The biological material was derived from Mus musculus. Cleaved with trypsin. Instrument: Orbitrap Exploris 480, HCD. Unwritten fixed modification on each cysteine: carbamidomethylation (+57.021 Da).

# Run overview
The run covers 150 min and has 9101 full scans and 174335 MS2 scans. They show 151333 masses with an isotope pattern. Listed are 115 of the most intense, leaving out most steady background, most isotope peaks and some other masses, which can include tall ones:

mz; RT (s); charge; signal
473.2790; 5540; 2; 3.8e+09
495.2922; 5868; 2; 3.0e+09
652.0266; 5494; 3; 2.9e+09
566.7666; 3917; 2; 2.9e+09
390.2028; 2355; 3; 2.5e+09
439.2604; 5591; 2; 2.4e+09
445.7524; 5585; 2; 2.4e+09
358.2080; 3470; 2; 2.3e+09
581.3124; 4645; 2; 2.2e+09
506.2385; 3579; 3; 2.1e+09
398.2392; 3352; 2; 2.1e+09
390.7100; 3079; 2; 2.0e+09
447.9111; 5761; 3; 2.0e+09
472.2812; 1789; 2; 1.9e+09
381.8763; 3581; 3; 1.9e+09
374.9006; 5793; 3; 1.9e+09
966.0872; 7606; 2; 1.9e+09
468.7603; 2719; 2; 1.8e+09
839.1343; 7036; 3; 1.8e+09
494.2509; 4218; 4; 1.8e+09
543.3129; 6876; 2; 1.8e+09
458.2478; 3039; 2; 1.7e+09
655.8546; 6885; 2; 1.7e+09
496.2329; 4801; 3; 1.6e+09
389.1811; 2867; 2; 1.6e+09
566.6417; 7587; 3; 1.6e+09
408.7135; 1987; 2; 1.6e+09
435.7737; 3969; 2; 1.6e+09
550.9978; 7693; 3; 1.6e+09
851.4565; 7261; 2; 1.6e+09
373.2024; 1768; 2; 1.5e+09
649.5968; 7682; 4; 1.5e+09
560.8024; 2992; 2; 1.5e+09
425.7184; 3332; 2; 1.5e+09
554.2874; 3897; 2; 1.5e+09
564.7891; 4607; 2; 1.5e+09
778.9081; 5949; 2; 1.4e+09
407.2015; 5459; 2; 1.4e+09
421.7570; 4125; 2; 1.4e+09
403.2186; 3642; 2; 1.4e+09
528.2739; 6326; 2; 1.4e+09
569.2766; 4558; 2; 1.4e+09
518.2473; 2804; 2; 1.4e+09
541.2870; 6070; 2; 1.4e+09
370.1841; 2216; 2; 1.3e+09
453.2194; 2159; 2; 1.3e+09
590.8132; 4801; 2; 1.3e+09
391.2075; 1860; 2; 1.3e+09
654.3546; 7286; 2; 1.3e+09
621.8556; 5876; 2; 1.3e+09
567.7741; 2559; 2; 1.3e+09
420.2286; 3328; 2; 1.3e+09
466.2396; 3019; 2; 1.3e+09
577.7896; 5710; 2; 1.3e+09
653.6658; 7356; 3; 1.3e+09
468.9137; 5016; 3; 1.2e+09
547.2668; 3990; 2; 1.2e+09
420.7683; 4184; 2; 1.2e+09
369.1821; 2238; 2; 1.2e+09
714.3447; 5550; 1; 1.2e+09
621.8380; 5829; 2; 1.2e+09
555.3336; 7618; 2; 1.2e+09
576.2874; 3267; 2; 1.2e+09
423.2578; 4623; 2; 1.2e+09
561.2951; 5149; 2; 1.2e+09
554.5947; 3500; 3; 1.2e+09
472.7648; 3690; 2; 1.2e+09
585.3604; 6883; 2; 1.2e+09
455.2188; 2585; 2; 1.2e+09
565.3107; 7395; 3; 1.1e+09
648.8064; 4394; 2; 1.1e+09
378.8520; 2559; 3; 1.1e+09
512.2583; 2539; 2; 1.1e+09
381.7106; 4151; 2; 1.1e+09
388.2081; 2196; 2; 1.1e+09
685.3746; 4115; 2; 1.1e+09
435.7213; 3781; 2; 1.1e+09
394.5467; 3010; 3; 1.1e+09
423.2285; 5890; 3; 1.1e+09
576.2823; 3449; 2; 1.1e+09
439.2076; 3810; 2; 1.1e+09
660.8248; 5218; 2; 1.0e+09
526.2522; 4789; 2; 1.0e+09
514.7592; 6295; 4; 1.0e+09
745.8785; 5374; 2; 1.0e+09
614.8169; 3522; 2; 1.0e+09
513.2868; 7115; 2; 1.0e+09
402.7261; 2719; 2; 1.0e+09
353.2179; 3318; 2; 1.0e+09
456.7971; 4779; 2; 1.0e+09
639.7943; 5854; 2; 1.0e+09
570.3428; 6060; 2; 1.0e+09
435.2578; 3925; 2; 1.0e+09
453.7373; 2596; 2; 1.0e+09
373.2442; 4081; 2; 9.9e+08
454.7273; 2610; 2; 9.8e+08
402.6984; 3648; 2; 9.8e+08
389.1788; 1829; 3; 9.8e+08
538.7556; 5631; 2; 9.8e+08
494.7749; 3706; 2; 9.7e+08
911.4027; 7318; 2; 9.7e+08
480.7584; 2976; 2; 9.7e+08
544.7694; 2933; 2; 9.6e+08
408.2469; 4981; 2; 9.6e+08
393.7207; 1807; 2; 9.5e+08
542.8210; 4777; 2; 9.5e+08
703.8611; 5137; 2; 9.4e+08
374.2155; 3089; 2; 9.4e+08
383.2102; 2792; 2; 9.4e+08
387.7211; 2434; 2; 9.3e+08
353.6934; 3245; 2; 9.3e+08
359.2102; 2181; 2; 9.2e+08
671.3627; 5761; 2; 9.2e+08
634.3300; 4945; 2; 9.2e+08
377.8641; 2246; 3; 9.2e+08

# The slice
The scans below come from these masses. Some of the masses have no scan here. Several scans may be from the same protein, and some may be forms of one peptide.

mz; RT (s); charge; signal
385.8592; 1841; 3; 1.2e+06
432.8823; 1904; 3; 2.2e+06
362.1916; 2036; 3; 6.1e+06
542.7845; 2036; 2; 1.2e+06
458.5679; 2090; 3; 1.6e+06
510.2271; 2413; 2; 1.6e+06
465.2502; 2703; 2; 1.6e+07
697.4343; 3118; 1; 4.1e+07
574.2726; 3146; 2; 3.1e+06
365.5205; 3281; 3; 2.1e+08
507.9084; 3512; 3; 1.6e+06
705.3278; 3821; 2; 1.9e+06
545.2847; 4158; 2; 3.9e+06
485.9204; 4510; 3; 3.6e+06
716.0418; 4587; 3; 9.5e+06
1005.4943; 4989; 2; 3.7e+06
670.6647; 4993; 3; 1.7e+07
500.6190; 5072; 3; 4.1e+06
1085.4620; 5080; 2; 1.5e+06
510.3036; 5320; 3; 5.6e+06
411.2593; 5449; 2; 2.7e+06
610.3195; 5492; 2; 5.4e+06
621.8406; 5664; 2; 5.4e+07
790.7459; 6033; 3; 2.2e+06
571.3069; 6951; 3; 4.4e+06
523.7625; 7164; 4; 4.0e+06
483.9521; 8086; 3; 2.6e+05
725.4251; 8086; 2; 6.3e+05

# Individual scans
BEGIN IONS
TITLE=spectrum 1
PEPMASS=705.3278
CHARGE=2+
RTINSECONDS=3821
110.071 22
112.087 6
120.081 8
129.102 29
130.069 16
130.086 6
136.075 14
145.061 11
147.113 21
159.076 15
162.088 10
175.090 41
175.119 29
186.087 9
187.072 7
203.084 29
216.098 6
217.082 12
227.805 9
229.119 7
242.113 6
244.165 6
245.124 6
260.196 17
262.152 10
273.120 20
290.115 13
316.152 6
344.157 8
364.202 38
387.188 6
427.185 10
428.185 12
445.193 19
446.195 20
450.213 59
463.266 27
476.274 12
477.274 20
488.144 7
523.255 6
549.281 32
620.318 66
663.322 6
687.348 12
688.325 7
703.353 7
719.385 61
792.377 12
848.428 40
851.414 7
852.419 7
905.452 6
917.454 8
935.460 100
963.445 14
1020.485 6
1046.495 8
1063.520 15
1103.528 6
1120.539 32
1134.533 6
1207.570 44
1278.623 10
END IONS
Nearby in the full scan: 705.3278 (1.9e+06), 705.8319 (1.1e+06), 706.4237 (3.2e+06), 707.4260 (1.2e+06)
Rank 1: MASGQSEVAVGMSR (99%)
What each peak is:
112.087: immonium R-NH3
145.061: internal SG
159.076: internal AS
175.090: a2
175.119: y1
186.087: internal GQ
203.084: b2
216.098: internal QS
217.082: internal SE
229.119: internal EV
245.124: y2-NH3
262.152: y2
273.120: internal SGQ
290.115: b3
316.152: internal SEV
344.157: internal ASGQ
387.188: internal SEVA
450.213: y4
523.255: y10-H2O^2
549.281: y5
620.318: y6
719.385: y7
848.428: y8
917.454: y9-H2O
935.460: y9
1046.495: y10-NH3
1063.520: y10
1120.539: y11
1207.570: y12

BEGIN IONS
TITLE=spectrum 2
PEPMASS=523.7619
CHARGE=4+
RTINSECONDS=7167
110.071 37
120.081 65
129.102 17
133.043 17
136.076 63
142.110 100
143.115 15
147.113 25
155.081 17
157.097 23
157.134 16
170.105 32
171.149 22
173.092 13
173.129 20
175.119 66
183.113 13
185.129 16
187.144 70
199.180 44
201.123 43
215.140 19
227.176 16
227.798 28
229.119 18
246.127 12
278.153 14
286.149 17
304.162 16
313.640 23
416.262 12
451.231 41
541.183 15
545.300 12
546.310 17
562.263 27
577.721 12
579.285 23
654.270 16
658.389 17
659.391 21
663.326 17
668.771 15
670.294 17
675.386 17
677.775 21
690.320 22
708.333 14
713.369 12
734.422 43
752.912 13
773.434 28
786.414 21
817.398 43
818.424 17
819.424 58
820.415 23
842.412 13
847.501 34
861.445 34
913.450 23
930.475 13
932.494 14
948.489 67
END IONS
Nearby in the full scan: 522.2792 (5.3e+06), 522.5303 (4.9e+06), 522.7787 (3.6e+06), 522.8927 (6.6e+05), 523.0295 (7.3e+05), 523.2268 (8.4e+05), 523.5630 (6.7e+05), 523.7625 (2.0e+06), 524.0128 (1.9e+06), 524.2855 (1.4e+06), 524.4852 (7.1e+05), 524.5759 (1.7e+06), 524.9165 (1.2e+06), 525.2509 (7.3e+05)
Rank 1: DQHCIALDLIAEANHFPK (90%)
What each peak is:
110.071: immonium H
120.081: immonium F
129.102: y1-H2O
133.043: immonium C(cam)
147.113: y1
541.183: b4
654.270: b5
713.369: y6
842.412: y7
913.450: y8

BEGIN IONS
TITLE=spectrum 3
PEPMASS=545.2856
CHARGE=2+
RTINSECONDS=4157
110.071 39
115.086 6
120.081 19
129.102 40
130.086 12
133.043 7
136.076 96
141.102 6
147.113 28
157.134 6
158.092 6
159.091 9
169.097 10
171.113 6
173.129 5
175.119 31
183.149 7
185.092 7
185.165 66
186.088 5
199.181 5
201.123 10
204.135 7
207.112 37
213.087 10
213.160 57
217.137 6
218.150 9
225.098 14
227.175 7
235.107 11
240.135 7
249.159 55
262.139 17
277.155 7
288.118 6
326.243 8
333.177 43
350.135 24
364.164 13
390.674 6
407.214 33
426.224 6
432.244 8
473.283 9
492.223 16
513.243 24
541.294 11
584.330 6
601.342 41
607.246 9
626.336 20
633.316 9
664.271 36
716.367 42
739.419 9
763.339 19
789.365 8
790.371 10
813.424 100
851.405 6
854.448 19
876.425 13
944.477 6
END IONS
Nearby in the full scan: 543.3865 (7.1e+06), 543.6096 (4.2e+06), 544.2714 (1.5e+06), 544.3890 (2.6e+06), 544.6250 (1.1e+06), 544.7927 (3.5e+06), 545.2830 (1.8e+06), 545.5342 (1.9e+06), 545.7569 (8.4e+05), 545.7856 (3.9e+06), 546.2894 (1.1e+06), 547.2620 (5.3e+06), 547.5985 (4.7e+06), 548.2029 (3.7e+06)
Rank 1: YLPDQNALR (99%)
What each peak is:
136.076: immonium Y
158.092: y1-NH3
175.119: y1
249.159: a2
277.155: b2
407.214: y7^2
473.283: y4
601.342: y5
716.367: y6
813.424: y7

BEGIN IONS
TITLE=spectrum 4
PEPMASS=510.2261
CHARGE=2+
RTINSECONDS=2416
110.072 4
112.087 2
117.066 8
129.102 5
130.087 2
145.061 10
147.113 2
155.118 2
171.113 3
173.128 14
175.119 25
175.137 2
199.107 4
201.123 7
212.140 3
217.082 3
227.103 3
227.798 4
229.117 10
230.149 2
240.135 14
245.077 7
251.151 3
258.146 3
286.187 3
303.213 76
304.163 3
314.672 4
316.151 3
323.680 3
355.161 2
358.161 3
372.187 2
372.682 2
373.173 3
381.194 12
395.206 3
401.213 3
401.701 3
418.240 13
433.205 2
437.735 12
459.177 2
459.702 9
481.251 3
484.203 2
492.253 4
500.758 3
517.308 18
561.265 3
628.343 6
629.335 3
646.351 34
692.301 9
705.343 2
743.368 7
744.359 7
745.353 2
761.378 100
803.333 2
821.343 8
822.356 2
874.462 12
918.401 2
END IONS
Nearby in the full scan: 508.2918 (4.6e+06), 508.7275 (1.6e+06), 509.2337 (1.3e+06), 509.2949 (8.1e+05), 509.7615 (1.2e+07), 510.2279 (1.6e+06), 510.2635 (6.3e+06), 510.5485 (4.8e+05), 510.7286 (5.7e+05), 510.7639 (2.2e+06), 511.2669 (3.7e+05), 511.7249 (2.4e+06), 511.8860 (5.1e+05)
Rank 1: TPEMQEER (90%)
What each peak is:
112.087: immonium R-NH3
171.113: a2
175.119: y1
199.107: b2
304.163: y2
433.205: y3
459.702: y7^2
561.265: y4
692.301: y5
803.333: y6-H2O
821.343: y6
918.401: y7
Probable co-eluting peptide: GSIDEVDKR [z=2] - b2 145.061, b3 258.146, y2 303.213, b4 373.173, y3 418.240, y4 517.308, y5 646.351, y6 761.378, y7 874.462

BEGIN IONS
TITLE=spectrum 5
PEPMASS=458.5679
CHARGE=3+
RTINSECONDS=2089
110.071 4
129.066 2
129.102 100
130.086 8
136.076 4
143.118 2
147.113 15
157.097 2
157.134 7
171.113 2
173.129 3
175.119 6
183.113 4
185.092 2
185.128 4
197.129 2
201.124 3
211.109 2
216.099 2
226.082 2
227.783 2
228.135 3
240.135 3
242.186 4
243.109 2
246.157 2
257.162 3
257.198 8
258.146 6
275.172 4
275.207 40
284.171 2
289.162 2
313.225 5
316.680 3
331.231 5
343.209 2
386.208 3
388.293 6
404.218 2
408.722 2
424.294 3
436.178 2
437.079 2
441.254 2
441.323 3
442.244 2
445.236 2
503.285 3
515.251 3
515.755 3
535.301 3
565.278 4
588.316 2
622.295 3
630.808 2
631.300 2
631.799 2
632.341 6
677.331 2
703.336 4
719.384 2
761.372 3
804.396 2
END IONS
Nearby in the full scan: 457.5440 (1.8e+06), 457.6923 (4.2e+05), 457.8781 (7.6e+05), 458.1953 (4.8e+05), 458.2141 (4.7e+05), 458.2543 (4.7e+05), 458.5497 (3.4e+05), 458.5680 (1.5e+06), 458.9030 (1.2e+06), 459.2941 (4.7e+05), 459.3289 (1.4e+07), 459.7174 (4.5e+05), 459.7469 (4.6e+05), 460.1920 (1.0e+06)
Rank 1: LNQEKEEVEQK (99%)
What each peak is:
129.102: y1-H2O
130.086: y1-NH3
147.113: y1
211.109: b2-NH3
228.135: b2
257.162: y2-H2O
258.146: y2-NH3
275.172: y2
386.208: y3-H2O
404.218: y3
445.236: y7^2
503.285: y4
565.278: y9-NH3^2
622.295: y10-NH3^2
630.808: y10^2
761.372: y6

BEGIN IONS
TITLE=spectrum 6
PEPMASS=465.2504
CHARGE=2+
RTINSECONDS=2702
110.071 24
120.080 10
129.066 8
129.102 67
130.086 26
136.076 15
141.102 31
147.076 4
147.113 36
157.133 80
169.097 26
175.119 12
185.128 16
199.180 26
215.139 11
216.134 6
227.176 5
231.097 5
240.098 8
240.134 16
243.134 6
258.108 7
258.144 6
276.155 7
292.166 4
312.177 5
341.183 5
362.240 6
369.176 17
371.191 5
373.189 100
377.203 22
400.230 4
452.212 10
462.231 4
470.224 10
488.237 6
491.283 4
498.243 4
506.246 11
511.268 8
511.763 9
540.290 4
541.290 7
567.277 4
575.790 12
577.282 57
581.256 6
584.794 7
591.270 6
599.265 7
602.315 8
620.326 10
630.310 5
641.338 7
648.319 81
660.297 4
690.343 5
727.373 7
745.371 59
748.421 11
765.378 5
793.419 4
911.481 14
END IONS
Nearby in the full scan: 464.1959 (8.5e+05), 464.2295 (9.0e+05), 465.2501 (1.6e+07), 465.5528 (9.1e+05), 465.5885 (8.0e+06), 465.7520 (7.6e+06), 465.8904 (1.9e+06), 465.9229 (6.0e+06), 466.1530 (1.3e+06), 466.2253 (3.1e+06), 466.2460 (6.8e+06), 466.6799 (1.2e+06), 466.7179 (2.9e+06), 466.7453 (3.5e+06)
Rank 1: ALPAAETEK (99%)
What each peak is:
129.102: y1-H2O
130.086: y1-NH3
141.102: internal PA-CO
147.113: y1
157.133: a2
169.097: internal PA
185.128: b2
231.097: internal ET
240.134: internal PAA
258.144: y2-H2O
276.155: y2
369.176: internal PAAE
373.189: y7^2
377.203: y3
470.224: internal PAAET
488.237: y4-H2O
506.246: y4
577.282: y5
599.265: internal PAAETE
630.310: y6-H2O
648.319: y6
745.371: y7
765.378: b8-H2O

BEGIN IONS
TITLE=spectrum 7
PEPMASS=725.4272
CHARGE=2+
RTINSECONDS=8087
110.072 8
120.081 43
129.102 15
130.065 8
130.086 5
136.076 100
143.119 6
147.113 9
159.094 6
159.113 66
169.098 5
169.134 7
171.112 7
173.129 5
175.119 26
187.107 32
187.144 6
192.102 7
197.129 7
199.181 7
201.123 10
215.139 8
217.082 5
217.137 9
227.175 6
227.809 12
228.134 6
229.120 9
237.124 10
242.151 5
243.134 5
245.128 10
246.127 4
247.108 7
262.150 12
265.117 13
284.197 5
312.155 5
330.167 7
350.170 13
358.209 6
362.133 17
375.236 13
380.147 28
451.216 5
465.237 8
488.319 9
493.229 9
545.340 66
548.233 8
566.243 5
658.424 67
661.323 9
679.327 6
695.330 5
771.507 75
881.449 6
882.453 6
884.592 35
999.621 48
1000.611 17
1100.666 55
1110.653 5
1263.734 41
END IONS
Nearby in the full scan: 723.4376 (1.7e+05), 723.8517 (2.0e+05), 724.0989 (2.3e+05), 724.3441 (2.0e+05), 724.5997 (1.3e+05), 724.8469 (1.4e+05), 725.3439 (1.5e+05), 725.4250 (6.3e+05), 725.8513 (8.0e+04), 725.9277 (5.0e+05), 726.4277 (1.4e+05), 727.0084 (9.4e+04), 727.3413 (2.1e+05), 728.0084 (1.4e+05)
Rank 1: SVYTDILLGLLSR (90%)
What each peak is:
136.076: immonium Y
143.119: internal LG-CO
159.113: a2
169.098: b2-H2O
171.112: internal LG
173.129: internal LS-CO
175.119: y1
187.107: b2
199.181: internal IL-CO
201.123: internal LS
217.082: internal TD
227.175: internal IL
229.120: internal DI
237.124: internal YT-CO
245.128: y2-NH3
247.108: internal YT-H2O
262.150: y2
265.117: internal YT
284.197: internal LLG
312.155: internal TDI-H2O
330.167: internal TDI
350.170: b3
358.209: y3-NH3
362.133: internal YTD-H2O
375.236: y3
380.147: internal YTD
451.216: b4
488.319: y4
493.229: internal YTDI
545.340: y5
548.233: b5-H2O
566.243: b5
658.424: y6
661.323: b6-H2O
679.327: b6
771.507: y7
884.592: y8
999.621: y9
1100.666: y10
1263.734: y11

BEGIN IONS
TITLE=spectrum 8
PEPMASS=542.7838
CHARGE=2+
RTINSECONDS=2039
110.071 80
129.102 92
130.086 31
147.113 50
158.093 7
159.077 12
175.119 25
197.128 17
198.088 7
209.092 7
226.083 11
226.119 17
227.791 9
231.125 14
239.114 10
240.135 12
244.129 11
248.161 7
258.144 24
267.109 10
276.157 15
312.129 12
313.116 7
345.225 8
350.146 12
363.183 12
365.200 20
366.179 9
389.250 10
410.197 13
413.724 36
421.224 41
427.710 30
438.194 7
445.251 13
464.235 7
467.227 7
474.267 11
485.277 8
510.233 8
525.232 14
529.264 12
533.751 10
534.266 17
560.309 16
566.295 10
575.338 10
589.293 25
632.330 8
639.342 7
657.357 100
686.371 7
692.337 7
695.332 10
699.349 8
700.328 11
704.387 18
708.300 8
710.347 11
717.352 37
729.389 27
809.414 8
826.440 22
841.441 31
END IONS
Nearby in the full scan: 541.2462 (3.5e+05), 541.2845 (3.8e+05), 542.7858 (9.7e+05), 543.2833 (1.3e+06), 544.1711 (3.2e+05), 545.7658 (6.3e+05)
Rank 1: DKHESLVEK (99%)
What each peak is:
110.071: immonium H
129.102: y1-H2O
130.086: y1-NH3
147.113: y1
226.119: b2-H2O
244.129: b2
258.144: y2-H2O
276.157: y2
363.183: b3-H2O
421.224: y7^2
467.227: internal HESL
485.277: y8^2
510.233: b4
534.266: p-NH3^2
575.338: y5
686.371: y6-H2O
692.337: b6-H2O
704.387: y6
710.347: b6
809.414: b7
841.441: y7

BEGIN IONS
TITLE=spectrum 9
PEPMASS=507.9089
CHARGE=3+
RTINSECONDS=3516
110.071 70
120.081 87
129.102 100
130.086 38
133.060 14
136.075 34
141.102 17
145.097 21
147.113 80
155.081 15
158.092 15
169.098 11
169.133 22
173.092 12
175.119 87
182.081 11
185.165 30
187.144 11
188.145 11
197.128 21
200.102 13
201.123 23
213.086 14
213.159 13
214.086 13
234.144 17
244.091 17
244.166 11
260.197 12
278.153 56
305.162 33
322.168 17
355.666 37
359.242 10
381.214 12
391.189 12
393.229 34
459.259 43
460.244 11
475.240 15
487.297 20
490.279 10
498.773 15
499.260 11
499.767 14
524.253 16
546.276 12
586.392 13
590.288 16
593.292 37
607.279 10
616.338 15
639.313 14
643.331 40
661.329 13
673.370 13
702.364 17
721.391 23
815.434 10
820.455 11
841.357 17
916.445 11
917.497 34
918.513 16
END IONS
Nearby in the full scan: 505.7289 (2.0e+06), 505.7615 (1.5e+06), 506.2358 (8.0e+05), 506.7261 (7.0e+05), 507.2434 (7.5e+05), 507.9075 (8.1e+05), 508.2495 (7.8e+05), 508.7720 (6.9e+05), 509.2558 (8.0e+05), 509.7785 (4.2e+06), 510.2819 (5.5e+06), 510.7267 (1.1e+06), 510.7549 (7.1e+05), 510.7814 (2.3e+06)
Rank 1: APGPDGTAPDPAHYR (65%); or something unlisted (35%)
What each peak is:
110.071: immonium H
136.075: immonium Y
141.102: a2
158.092: y1-NH3
169.098: b2
175.119: y1
305.162: b4-H2O
322.168: y5^2
475.240: y3
546.276: y4
643.331: y5

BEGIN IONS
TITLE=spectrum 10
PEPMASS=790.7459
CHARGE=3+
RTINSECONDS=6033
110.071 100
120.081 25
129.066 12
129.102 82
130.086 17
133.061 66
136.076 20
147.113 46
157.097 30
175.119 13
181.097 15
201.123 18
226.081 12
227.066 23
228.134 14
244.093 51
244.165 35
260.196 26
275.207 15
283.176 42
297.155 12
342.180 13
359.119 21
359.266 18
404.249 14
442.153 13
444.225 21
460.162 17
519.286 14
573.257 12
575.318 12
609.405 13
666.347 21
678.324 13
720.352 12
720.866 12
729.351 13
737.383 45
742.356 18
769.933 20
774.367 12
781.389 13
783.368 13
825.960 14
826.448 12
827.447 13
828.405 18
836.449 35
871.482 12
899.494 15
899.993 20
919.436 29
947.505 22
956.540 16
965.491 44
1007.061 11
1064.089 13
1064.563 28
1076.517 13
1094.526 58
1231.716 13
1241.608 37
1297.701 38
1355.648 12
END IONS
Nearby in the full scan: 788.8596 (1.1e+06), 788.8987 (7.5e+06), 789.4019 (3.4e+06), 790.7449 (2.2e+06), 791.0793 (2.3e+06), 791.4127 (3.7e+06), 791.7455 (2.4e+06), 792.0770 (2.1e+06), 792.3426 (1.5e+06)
Rank 1: DQDTLMQHGIHDGLTVHLVIK (99%)
What each peak is:
110.071: immonium H
129.102: y1-H2O
130.086: y1-NH3
147.113: y1
226.081: b2-H2O
227.066: b2-NH3
244.093: b2
260.196: y2
359.119: b3
359.266: y3
442.153: b4-H2O
460.162: b4
573.257: b5
609.405: y5
899.494: y16^2
899.993: y16^2 M+1
1231.716: y11

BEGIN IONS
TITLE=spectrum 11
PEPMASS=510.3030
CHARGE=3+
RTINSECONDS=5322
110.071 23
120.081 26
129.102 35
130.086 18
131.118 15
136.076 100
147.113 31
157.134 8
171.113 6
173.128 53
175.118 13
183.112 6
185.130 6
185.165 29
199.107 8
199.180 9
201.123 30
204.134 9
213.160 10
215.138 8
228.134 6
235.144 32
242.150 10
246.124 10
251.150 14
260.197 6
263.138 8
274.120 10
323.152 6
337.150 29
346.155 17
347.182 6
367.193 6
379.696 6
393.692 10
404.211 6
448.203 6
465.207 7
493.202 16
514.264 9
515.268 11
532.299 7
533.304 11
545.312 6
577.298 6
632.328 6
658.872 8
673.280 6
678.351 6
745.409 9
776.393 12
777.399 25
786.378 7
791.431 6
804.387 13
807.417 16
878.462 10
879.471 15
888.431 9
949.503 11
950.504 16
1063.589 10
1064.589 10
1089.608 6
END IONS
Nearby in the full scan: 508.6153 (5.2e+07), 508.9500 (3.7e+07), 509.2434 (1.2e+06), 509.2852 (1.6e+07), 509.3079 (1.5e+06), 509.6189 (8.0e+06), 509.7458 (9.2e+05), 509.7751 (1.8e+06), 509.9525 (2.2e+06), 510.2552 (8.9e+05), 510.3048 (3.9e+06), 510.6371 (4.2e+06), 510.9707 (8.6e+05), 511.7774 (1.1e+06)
Rank 1: IVLNSADKELSLVK (60%); or something unlisted (40%)
What each peak is:
129.102: y1-H2O
130.086: y1-NH3
147.113: y1
185.165: a2
213.160: b2
215.138: y4-NH3^2
533.304: b10-H2O^2
545.312: y10^2
658.872: y12^2
1089.608: y10

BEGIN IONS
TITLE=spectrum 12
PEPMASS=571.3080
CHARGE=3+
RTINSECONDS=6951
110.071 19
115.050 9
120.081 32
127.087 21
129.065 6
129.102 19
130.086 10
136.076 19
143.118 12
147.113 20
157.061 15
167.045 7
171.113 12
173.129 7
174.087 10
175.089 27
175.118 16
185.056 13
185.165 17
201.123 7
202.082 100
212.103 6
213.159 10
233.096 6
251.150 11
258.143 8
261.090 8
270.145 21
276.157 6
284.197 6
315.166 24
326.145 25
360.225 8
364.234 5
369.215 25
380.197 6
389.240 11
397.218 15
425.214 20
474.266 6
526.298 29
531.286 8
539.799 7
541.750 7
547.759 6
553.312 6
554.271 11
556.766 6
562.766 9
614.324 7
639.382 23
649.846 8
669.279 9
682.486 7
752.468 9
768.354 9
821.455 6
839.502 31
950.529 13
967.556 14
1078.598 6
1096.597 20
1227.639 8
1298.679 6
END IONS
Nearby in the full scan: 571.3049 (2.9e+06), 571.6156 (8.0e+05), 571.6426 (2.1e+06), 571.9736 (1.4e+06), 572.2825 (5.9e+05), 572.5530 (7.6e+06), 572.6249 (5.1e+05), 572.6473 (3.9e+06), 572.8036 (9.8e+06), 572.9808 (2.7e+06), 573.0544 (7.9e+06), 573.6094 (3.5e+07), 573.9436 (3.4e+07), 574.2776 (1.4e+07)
Rank 1: SNLVAMEQSILHLEK (99%)
What each peak is:
110.071: immonium H
129.102: y1-H2O
130.086: y1-NH3
143.118: internal VA-CO
147.113: y1
171.113: internal VA
173.129: internal SI-CO
174.087: a2
185.056: b2-NH3
185.165: internal LV-CO
201.123: internal SI
202.082: b2
213.159: internal LV
233.096: internal ME-CO
251.150: internal LH
258.143: y2-H2O
261.090: internal ME
276.157: y2
284.197: internal LVA
315.166: b3
364.234: internal ILH
389.240: y3
526.298: y4
539.799: y9-H2O^2
614.324: y10^2
639.382: y5
649.846: y11^2
752.468: y6
839.502: y7
950.529: y8-NH3
967.556: y8
1078.598: y9-H2O
1096.597: y9
1227.639: y10
1298.679: y11

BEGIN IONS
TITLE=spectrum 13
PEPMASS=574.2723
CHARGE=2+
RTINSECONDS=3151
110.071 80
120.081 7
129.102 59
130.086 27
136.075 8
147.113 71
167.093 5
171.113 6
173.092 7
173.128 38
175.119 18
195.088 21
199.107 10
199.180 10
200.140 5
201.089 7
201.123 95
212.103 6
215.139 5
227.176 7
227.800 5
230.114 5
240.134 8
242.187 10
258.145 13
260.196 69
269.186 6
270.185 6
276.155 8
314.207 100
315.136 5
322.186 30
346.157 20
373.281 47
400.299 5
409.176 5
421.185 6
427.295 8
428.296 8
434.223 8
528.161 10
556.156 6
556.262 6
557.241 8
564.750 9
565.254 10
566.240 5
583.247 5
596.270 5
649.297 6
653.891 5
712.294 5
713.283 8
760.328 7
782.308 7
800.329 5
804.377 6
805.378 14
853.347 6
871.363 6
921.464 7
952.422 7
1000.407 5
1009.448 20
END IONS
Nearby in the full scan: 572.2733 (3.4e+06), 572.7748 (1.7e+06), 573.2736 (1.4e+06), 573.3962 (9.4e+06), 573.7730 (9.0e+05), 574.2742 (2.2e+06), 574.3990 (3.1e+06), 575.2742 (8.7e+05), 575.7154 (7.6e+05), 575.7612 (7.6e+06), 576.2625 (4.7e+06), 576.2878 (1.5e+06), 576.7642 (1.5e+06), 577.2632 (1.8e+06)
Rank 1: QELQDINCK (90%)
What each peak is:
129.102: y1-H2O
130.086: y1-NH3
147.113: y1
230.114: a2
421.185: y3
596.270: b5-H2O
649.297: y5
760.328: y6-NH3

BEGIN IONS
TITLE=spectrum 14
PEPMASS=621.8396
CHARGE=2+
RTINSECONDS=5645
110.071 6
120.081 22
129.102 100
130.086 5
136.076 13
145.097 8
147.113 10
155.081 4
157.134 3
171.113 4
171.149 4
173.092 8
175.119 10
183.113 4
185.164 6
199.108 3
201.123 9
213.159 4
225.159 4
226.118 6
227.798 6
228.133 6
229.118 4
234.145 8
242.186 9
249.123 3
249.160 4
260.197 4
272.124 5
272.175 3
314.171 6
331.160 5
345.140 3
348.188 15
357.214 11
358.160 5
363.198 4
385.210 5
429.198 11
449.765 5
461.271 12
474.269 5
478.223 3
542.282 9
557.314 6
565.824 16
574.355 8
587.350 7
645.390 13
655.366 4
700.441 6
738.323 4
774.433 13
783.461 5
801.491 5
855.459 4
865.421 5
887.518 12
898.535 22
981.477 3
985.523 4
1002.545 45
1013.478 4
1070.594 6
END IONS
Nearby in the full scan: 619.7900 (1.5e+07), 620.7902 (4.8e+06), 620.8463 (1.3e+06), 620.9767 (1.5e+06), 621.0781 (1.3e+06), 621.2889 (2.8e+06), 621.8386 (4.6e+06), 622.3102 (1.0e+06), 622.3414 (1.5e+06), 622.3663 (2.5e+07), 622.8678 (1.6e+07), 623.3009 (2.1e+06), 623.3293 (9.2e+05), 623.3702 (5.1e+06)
Rank 1: ATGDPTLLELGR (99%)
What each peak is:
145.097: a2
155.081: b2-H2O
173.092: b2
175.119: y1
345.140: b4
449.765: y8^2
474.269: y4
587.350: y5
700.441: y6
783.461: y7-H2O
801.491: y7
898.535: y8
1070.594: y10
Probable co-eluting peptide: LKDLEALLNSK [z=2] - y1 147.113, y2 234.145, b2 242.186, y3 348.188, b3 357.214, y4 461.271, y5 574.355, y6 645.390, y7 774.433, y8 887.518, y9 1002.545

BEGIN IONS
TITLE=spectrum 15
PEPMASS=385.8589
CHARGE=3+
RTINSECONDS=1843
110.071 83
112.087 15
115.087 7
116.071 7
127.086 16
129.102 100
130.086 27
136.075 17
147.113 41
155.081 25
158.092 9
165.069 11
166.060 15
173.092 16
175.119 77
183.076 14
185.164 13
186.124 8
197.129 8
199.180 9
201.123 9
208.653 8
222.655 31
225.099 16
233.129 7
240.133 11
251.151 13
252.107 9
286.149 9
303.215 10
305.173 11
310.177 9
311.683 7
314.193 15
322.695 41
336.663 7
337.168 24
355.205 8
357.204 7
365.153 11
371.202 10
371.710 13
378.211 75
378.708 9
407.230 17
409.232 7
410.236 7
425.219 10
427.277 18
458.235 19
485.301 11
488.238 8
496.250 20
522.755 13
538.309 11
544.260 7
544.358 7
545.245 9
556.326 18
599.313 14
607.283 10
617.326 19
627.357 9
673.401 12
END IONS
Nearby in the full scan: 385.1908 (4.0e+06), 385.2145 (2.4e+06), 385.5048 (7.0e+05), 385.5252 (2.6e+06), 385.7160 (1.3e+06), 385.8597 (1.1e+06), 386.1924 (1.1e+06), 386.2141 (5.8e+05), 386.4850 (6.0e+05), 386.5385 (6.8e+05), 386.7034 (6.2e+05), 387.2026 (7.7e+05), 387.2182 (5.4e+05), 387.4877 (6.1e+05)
Rank 1: no reliable match

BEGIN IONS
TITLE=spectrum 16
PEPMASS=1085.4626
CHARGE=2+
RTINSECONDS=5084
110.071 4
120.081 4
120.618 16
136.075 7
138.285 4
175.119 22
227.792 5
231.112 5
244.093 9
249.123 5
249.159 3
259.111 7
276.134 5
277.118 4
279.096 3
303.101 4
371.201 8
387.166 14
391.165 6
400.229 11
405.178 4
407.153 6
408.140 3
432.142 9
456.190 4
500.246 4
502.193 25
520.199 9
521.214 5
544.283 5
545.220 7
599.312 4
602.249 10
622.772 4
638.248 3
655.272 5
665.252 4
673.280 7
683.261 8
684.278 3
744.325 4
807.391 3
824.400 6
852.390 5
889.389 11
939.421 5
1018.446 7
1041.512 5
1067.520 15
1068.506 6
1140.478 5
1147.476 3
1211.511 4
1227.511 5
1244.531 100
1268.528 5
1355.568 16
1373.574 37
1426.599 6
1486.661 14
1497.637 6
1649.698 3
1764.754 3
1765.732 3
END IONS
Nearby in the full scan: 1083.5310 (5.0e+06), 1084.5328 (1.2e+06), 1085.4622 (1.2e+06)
Rank 1: [Acetyl]-MEELGAAASGAGGGGGGGEEHGGGR (90%)
What each peak is:
110.071: immonium H
175.119: y1
244.093: internal GGE
303.101: b2
432.142: b3
545.220: b4
602.249: b5
655.272: b6-H2O
673.280: b6
744.325: b7
1140.478: y14
1211.511: y15
1268.528: y16
1355.568: y17
1426.599: y18
1497.637: y19

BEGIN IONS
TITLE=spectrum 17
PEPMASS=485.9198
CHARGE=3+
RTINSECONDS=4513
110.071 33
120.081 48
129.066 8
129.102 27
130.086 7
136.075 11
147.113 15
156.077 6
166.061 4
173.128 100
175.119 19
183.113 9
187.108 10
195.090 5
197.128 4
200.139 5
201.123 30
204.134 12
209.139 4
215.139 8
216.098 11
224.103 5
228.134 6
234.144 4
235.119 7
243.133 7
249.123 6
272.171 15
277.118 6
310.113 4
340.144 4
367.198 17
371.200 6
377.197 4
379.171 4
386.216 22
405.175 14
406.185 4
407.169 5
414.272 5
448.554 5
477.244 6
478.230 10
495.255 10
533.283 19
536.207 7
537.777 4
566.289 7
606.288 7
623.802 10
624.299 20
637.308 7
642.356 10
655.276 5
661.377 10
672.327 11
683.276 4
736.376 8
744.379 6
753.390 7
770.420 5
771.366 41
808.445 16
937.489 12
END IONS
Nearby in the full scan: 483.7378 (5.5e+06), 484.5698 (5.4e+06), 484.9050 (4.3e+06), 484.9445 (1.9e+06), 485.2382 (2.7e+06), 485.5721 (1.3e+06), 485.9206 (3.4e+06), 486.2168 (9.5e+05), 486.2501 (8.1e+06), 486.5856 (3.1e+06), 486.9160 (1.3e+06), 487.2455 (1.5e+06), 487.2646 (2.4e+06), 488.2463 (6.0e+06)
Rank 1: TNLEEVQSALHSK (90%)
What each peak is:
110.071: immonium H
129.102: y1-H2O
130.086: y1-NH3
147.113: y1
216.098: b2
234.144: y2
371.200: y3
377.197: y7-NH3^2
642.356: y6
753.390: y7-NH3
770.420: y7
Probable co-eluting peptide: LPDGHEFKFPNR [z=3] - y1 175.119, y3 386.216, y4 533.283, y5 661.377, y6 808.445, y7 937.489

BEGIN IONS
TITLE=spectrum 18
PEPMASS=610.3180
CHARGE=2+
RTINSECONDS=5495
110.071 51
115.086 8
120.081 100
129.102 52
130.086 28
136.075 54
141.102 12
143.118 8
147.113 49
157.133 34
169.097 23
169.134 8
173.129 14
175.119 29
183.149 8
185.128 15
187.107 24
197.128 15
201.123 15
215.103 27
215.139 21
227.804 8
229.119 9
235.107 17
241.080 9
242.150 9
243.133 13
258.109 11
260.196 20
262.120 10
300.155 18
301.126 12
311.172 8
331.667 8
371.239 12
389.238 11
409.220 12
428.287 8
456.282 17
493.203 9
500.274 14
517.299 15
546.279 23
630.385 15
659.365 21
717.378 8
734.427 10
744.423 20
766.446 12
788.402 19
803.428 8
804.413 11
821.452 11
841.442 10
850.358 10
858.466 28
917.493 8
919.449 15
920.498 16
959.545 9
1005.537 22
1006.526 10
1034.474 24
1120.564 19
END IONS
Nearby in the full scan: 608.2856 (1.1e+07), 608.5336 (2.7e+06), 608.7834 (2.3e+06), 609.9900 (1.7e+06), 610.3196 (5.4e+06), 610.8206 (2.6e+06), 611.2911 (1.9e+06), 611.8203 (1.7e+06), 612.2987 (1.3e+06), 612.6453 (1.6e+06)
Rank 1: VDFNNLQELK (99%)
What each peak is:
120.081: immonium F
129.102: y1-H2O
130.086: y1-NH3
147.113: y1
187.107: a2
215.103: b2
260.196: y2
389.238: y3
500.274: y4-NH3
517.299: y4
630.385: y5
744.423: y6
841.442: y7-NH3
858.466: y7
1005.537: y8
1120.564: y9

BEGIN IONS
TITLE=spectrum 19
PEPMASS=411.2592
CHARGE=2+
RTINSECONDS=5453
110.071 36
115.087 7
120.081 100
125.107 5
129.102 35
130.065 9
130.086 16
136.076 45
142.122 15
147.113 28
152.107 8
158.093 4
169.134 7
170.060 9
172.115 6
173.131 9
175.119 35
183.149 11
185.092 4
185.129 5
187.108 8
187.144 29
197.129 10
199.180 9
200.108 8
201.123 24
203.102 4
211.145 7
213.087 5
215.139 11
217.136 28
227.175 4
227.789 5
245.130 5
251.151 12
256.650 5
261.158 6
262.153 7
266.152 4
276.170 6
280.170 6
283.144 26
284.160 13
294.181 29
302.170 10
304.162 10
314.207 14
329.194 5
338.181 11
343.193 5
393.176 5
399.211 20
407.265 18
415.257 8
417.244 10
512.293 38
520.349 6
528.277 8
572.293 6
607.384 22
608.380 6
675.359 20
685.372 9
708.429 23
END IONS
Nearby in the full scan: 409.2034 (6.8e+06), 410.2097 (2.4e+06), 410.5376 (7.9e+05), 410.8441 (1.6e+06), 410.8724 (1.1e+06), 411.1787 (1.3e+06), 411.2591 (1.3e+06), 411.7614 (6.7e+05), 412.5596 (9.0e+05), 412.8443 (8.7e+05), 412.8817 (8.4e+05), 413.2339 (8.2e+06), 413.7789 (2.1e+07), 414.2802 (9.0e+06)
Rank 1: LTSILFK (99%)
What each peak is:
120.081: immonium F
129.102: y1-H2O
130.086: y1-NH3
147.113: y1
187.144: a2
197.129: b2-H2O
215.139: b2
276.170: y2-H2O
284.160: b3-H2O
294.181: y2
302.170: b3
314.207: internal SIL
407.265: y3
415.257: b4
520.349: y4
607.384: y5
708.429: y6

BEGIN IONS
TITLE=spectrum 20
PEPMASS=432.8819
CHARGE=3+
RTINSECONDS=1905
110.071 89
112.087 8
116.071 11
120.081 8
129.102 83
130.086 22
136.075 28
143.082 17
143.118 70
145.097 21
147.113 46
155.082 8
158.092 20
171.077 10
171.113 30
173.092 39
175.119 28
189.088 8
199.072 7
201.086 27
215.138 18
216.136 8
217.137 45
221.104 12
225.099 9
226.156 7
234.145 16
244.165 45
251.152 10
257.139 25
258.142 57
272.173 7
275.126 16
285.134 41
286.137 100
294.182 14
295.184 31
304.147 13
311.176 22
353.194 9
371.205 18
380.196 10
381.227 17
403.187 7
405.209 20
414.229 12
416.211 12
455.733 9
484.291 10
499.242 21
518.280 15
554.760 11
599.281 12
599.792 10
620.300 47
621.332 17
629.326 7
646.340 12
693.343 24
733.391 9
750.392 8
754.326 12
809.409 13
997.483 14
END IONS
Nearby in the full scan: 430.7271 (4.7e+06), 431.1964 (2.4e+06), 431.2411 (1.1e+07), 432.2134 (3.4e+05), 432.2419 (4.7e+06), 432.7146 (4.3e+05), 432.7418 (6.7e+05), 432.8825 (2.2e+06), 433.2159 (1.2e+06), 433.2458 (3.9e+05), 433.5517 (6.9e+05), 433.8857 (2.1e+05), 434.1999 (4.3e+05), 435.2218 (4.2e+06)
Rank 1: VAESTYQHHPK (99%)
What each peak is:
110.071: immonium H
129.102: y1-H2O
130.086: y1-NH3
136.075: immonium Y
143.118: a2
147.113: y1
171.113: b2
226.156: y2-H2O
244.165: y2
381.227: y3
405.209: y6^2
455.733: y7^2
499.242: y8^2
518.280: y4
554.760: y9-H2O^2
599.281: y10^2
629.326: y5-NH3
646.340: y5
809.409: y6
997.483: y8

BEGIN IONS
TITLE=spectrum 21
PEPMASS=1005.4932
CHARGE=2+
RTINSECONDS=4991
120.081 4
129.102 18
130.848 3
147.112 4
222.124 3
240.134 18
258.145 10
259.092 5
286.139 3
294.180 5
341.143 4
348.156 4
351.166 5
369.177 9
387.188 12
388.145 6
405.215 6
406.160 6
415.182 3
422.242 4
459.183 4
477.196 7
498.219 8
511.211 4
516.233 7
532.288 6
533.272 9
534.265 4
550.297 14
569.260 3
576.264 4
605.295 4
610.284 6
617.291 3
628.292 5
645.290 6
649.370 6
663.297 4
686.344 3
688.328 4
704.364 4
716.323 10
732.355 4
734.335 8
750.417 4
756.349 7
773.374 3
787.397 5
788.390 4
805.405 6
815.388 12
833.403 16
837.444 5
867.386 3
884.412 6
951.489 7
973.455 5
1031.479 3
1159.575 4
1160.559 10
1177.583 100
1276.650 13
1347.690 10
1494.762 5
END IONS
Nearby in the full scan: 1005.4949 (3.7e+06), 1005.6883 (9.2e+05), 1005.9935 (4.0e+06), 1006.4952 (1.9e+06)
Rank 1: EKEEFAVPENSTVQQFK (99%)
What each peak is:
120.081: immonium F
129.102: y1-H2O
147.112: y1
240.134: b2-H2O
258.145: b2
259.092: internal EE
294.180: y2
341.143: internal PEN
348.156: internal EFA
369.177: b3-H2O
387.188: b3
405.215: y3-NH3
406.160: internal EEF
422.242: y3
477.196: internal EEFA
498.219: b4-H2O
516.233: b4
532.288: y4-H2O
533.272: y4-NH3
550.297: y4
628.292: internal PENSTV
645.290: b5-H2O
649.370: y5
663.297: b5
716.323: b6-H2O
734.335: b6
750.417: y6
805.405: a7
815.388: b7-H2O
833.403: b7
837.444: y7
951.489: y8
1159.575: y10-H2O
1160.559: y10-NH3
1177.583: y10
1276.650: y11
1347.690: y12
1494.762: y13

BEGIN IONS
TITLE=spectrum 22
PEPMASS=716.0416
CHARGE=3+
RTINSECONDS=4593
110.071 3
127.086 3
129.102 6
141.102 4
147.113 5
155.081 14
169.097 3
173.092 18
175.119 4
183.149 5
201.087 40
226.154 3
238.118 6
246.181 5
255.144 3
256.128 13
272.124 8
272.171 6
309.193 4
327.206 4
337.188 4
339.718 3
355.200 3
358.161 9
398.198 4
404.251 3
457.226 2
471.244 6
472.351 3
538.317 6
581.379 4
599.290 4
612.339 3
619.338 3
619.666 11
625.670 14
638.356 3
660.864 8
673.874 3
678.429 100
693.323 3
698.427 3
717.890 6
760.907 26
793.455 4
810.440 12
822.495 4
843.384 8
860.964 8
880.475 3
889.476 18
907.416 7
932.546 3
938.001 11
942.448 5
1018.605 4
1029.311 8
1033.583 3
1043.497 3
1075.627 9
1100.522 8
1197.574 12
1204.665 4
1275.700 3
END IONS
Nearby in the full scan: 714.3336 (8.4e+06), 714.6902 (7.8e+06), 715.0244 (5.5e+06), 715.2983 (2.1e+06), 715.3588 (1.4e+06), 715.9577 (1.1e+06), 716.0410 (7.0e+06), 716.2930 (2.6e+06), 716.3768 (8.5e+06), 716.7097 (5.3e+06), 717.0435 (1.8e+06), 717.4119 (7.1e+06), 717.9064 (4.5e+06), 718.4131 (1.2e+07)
Rank 1: AEAPGTVSSAAEGPKDPPVLPR (99%)
What each peak is:
127.086: internal PG-CO
141.102: internal AP-CO
155.081: internal PG
169.097: internal AP
173.092: a2
175.119: y1
201.087: b2
226.154: internal PK
238.118: internal PGT-H2O
255.144: y2-NH3
256.128: internal PGT
272.124: b3
272.171: y2
339.718: y6^2
355.200: internal PGTV
538.317: y10^2
581.379: y5
625.670: y19^3
638.356: y12^2
673.874: y13^2
678.429: y6
760.907: y15^2
793.455: y7
810.440: y16^2
860.964: y17^2
880.475: y18-H2O^2
889.476: y18^2
938.001: y19^2
942.448: b11
1018.605: y9
1075.627: y10
1204.665: y11
1275.700: y12

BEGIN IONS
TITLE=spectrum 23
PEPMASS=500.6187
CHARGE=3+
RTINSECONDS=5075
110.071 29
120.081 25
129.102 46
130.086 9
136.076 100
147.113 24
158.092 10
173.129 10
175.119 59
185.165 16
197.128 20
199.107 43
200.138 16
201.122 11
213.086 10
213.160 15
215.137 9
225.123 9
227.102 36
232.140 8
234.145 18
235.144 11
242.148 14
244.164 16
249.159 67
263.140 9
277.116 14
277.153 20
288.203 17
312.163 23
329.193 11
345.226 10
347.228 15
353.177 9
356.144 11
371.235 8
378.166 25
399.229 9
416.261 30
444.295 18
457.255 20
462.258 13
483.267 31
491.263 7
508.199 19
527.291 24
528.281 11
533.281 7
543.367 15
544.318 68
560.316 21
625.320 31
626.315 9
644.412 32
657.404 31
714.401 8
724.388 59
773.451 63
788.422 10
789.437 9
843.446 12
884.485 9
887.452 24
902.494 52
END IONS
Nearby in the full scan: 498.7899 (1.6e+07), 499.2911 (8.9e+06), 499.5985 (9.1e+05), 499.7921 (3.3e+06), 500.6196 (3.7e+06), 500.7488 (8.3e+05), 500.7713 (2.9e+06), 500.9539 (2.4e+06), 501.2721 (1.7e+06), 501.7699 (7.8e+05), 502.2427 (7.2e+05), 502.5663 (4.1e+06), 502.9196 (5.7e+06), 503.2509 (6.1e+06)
Rank 1: IKELETEIQQLR (99%)
What each peak is:
158.092: y1-NH3
175.119: y1
234.145: b4-NH3^2
288.203: y2
416.261: y3
527.291: y4-NH3
544.318: y4
657.404: y5
714.401: b6
843.446: b7
Probable co-eluting peptide: LYVYDLSK [z=2] - y1 147.113, b2 277.153, y3 347.228, y4 462.258, y5 625.320, y6 724.388, y7 887.452

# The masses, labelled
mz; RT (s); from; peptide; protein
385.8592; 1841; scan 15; unassigned; -
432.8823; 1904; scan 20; VAESTYQHHPK; Pcdh18
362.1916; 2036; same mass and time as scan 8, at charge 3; DKHESLVEK; Dck
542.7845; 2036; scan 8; DKHESLVEK; Dck
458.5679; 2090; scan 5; LNQEKEEVEQK; Kif15
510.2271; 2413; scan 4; TPEMQEER; Dhx37
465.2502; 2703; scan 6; ALPAAETEK; Nudcd3
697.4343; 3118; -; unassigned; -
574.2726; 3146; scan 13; QELQDINCK; Kif15
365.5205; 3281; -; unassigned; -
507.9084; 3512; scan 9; APGPDGTAPDPAHYR (uncertain); Edem2, if the peptide is right
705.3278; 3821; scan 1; MASGQSEVAVGMSR; Prune1
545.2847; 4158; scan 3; YLPDQNALR; Diaph2
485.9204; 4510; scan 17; TNLEEVQSALHSK; Kif15
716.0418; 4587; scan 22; AEAPGTVSSAAEGPKDPPVLPR; Nudcd3
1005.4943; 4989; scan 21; EKEEFAVPENSTVQQFK; Ubqln2
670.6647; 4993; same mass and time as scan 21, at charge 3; EKEEFAVPENSTVQQFK; Ubqln2
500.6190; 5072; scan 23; IKELETEIQQLR; Diaph2
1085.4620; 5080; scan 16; [Acetyl]-MEELGAAASGAGGGGGGGEEHGGGR; Diaph2
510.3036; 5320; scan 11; IVLNSADKELSLVK (uncertain); Kif15, if the peptide is right
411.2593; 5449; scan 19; LTSILFK; Diaph2
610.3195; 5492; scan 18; VDFNNLQELK; Prmt9
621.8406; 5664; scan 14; ATGDPTLLELGR; Edem2
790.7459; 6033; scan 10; DQDTLMQHGIHDGLTVHLVIK; Ubqln2
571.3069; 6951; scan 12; SNLVAMEQSILHLEK; Diaph2
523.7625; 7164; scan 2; DQHCIALDLIAEANHFPK; Prmt9
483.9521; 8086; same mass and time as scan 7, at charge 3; SVYTDILLGLLSR; Dhx37
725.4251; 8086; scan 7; SVYTDILLGLLSR; Dhx37

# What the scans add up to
- Scans 2 and 18: 2 peptides of Protein arginine N-methyltransferase 9 (Prmt9, Q3U3W5). These scans cover residues 376-385 and 614-631 of its 846 residues.
- Scans 3, 12, 16, 19 and 23: 5 peptides of Protein diaphanous homolog 2 (Diaph2, O70566). These scans cover residues 1-25, 524-535, 751-759, 791-797 and 911-925 of its 1098 residues.
- Scans 4 and 7: 2 peptides of DEAH (Asp-Glu-Ala-His) box polypeptide 37 (Dhx37, Q6NZL1). These scans cover residues 238-245 and 374-386 of its 1150 residues.
- Scans 5, 13 and 17: 3 peptides of Kinesin-like protein KIF15 (Kif15, Q6P9L6). These scans cover residues 1010-1018, 1107-1117 and 1268-1280 of its 1387 residues. Scan 11 may belong here too.
- Scans 6 and 22: 2 peptides of NudC domain-containing protein 3 (Nudcd3, Q8R1N4). These scans cover residues 97-105 and 151-172 of its 363 residues.
- Scans 10 and 21: 2 peptides of Ubiquilin-2 (Ubqln2, Q9QZM0). These scans cover residues 42-58 and 83-103 of its 638 residues.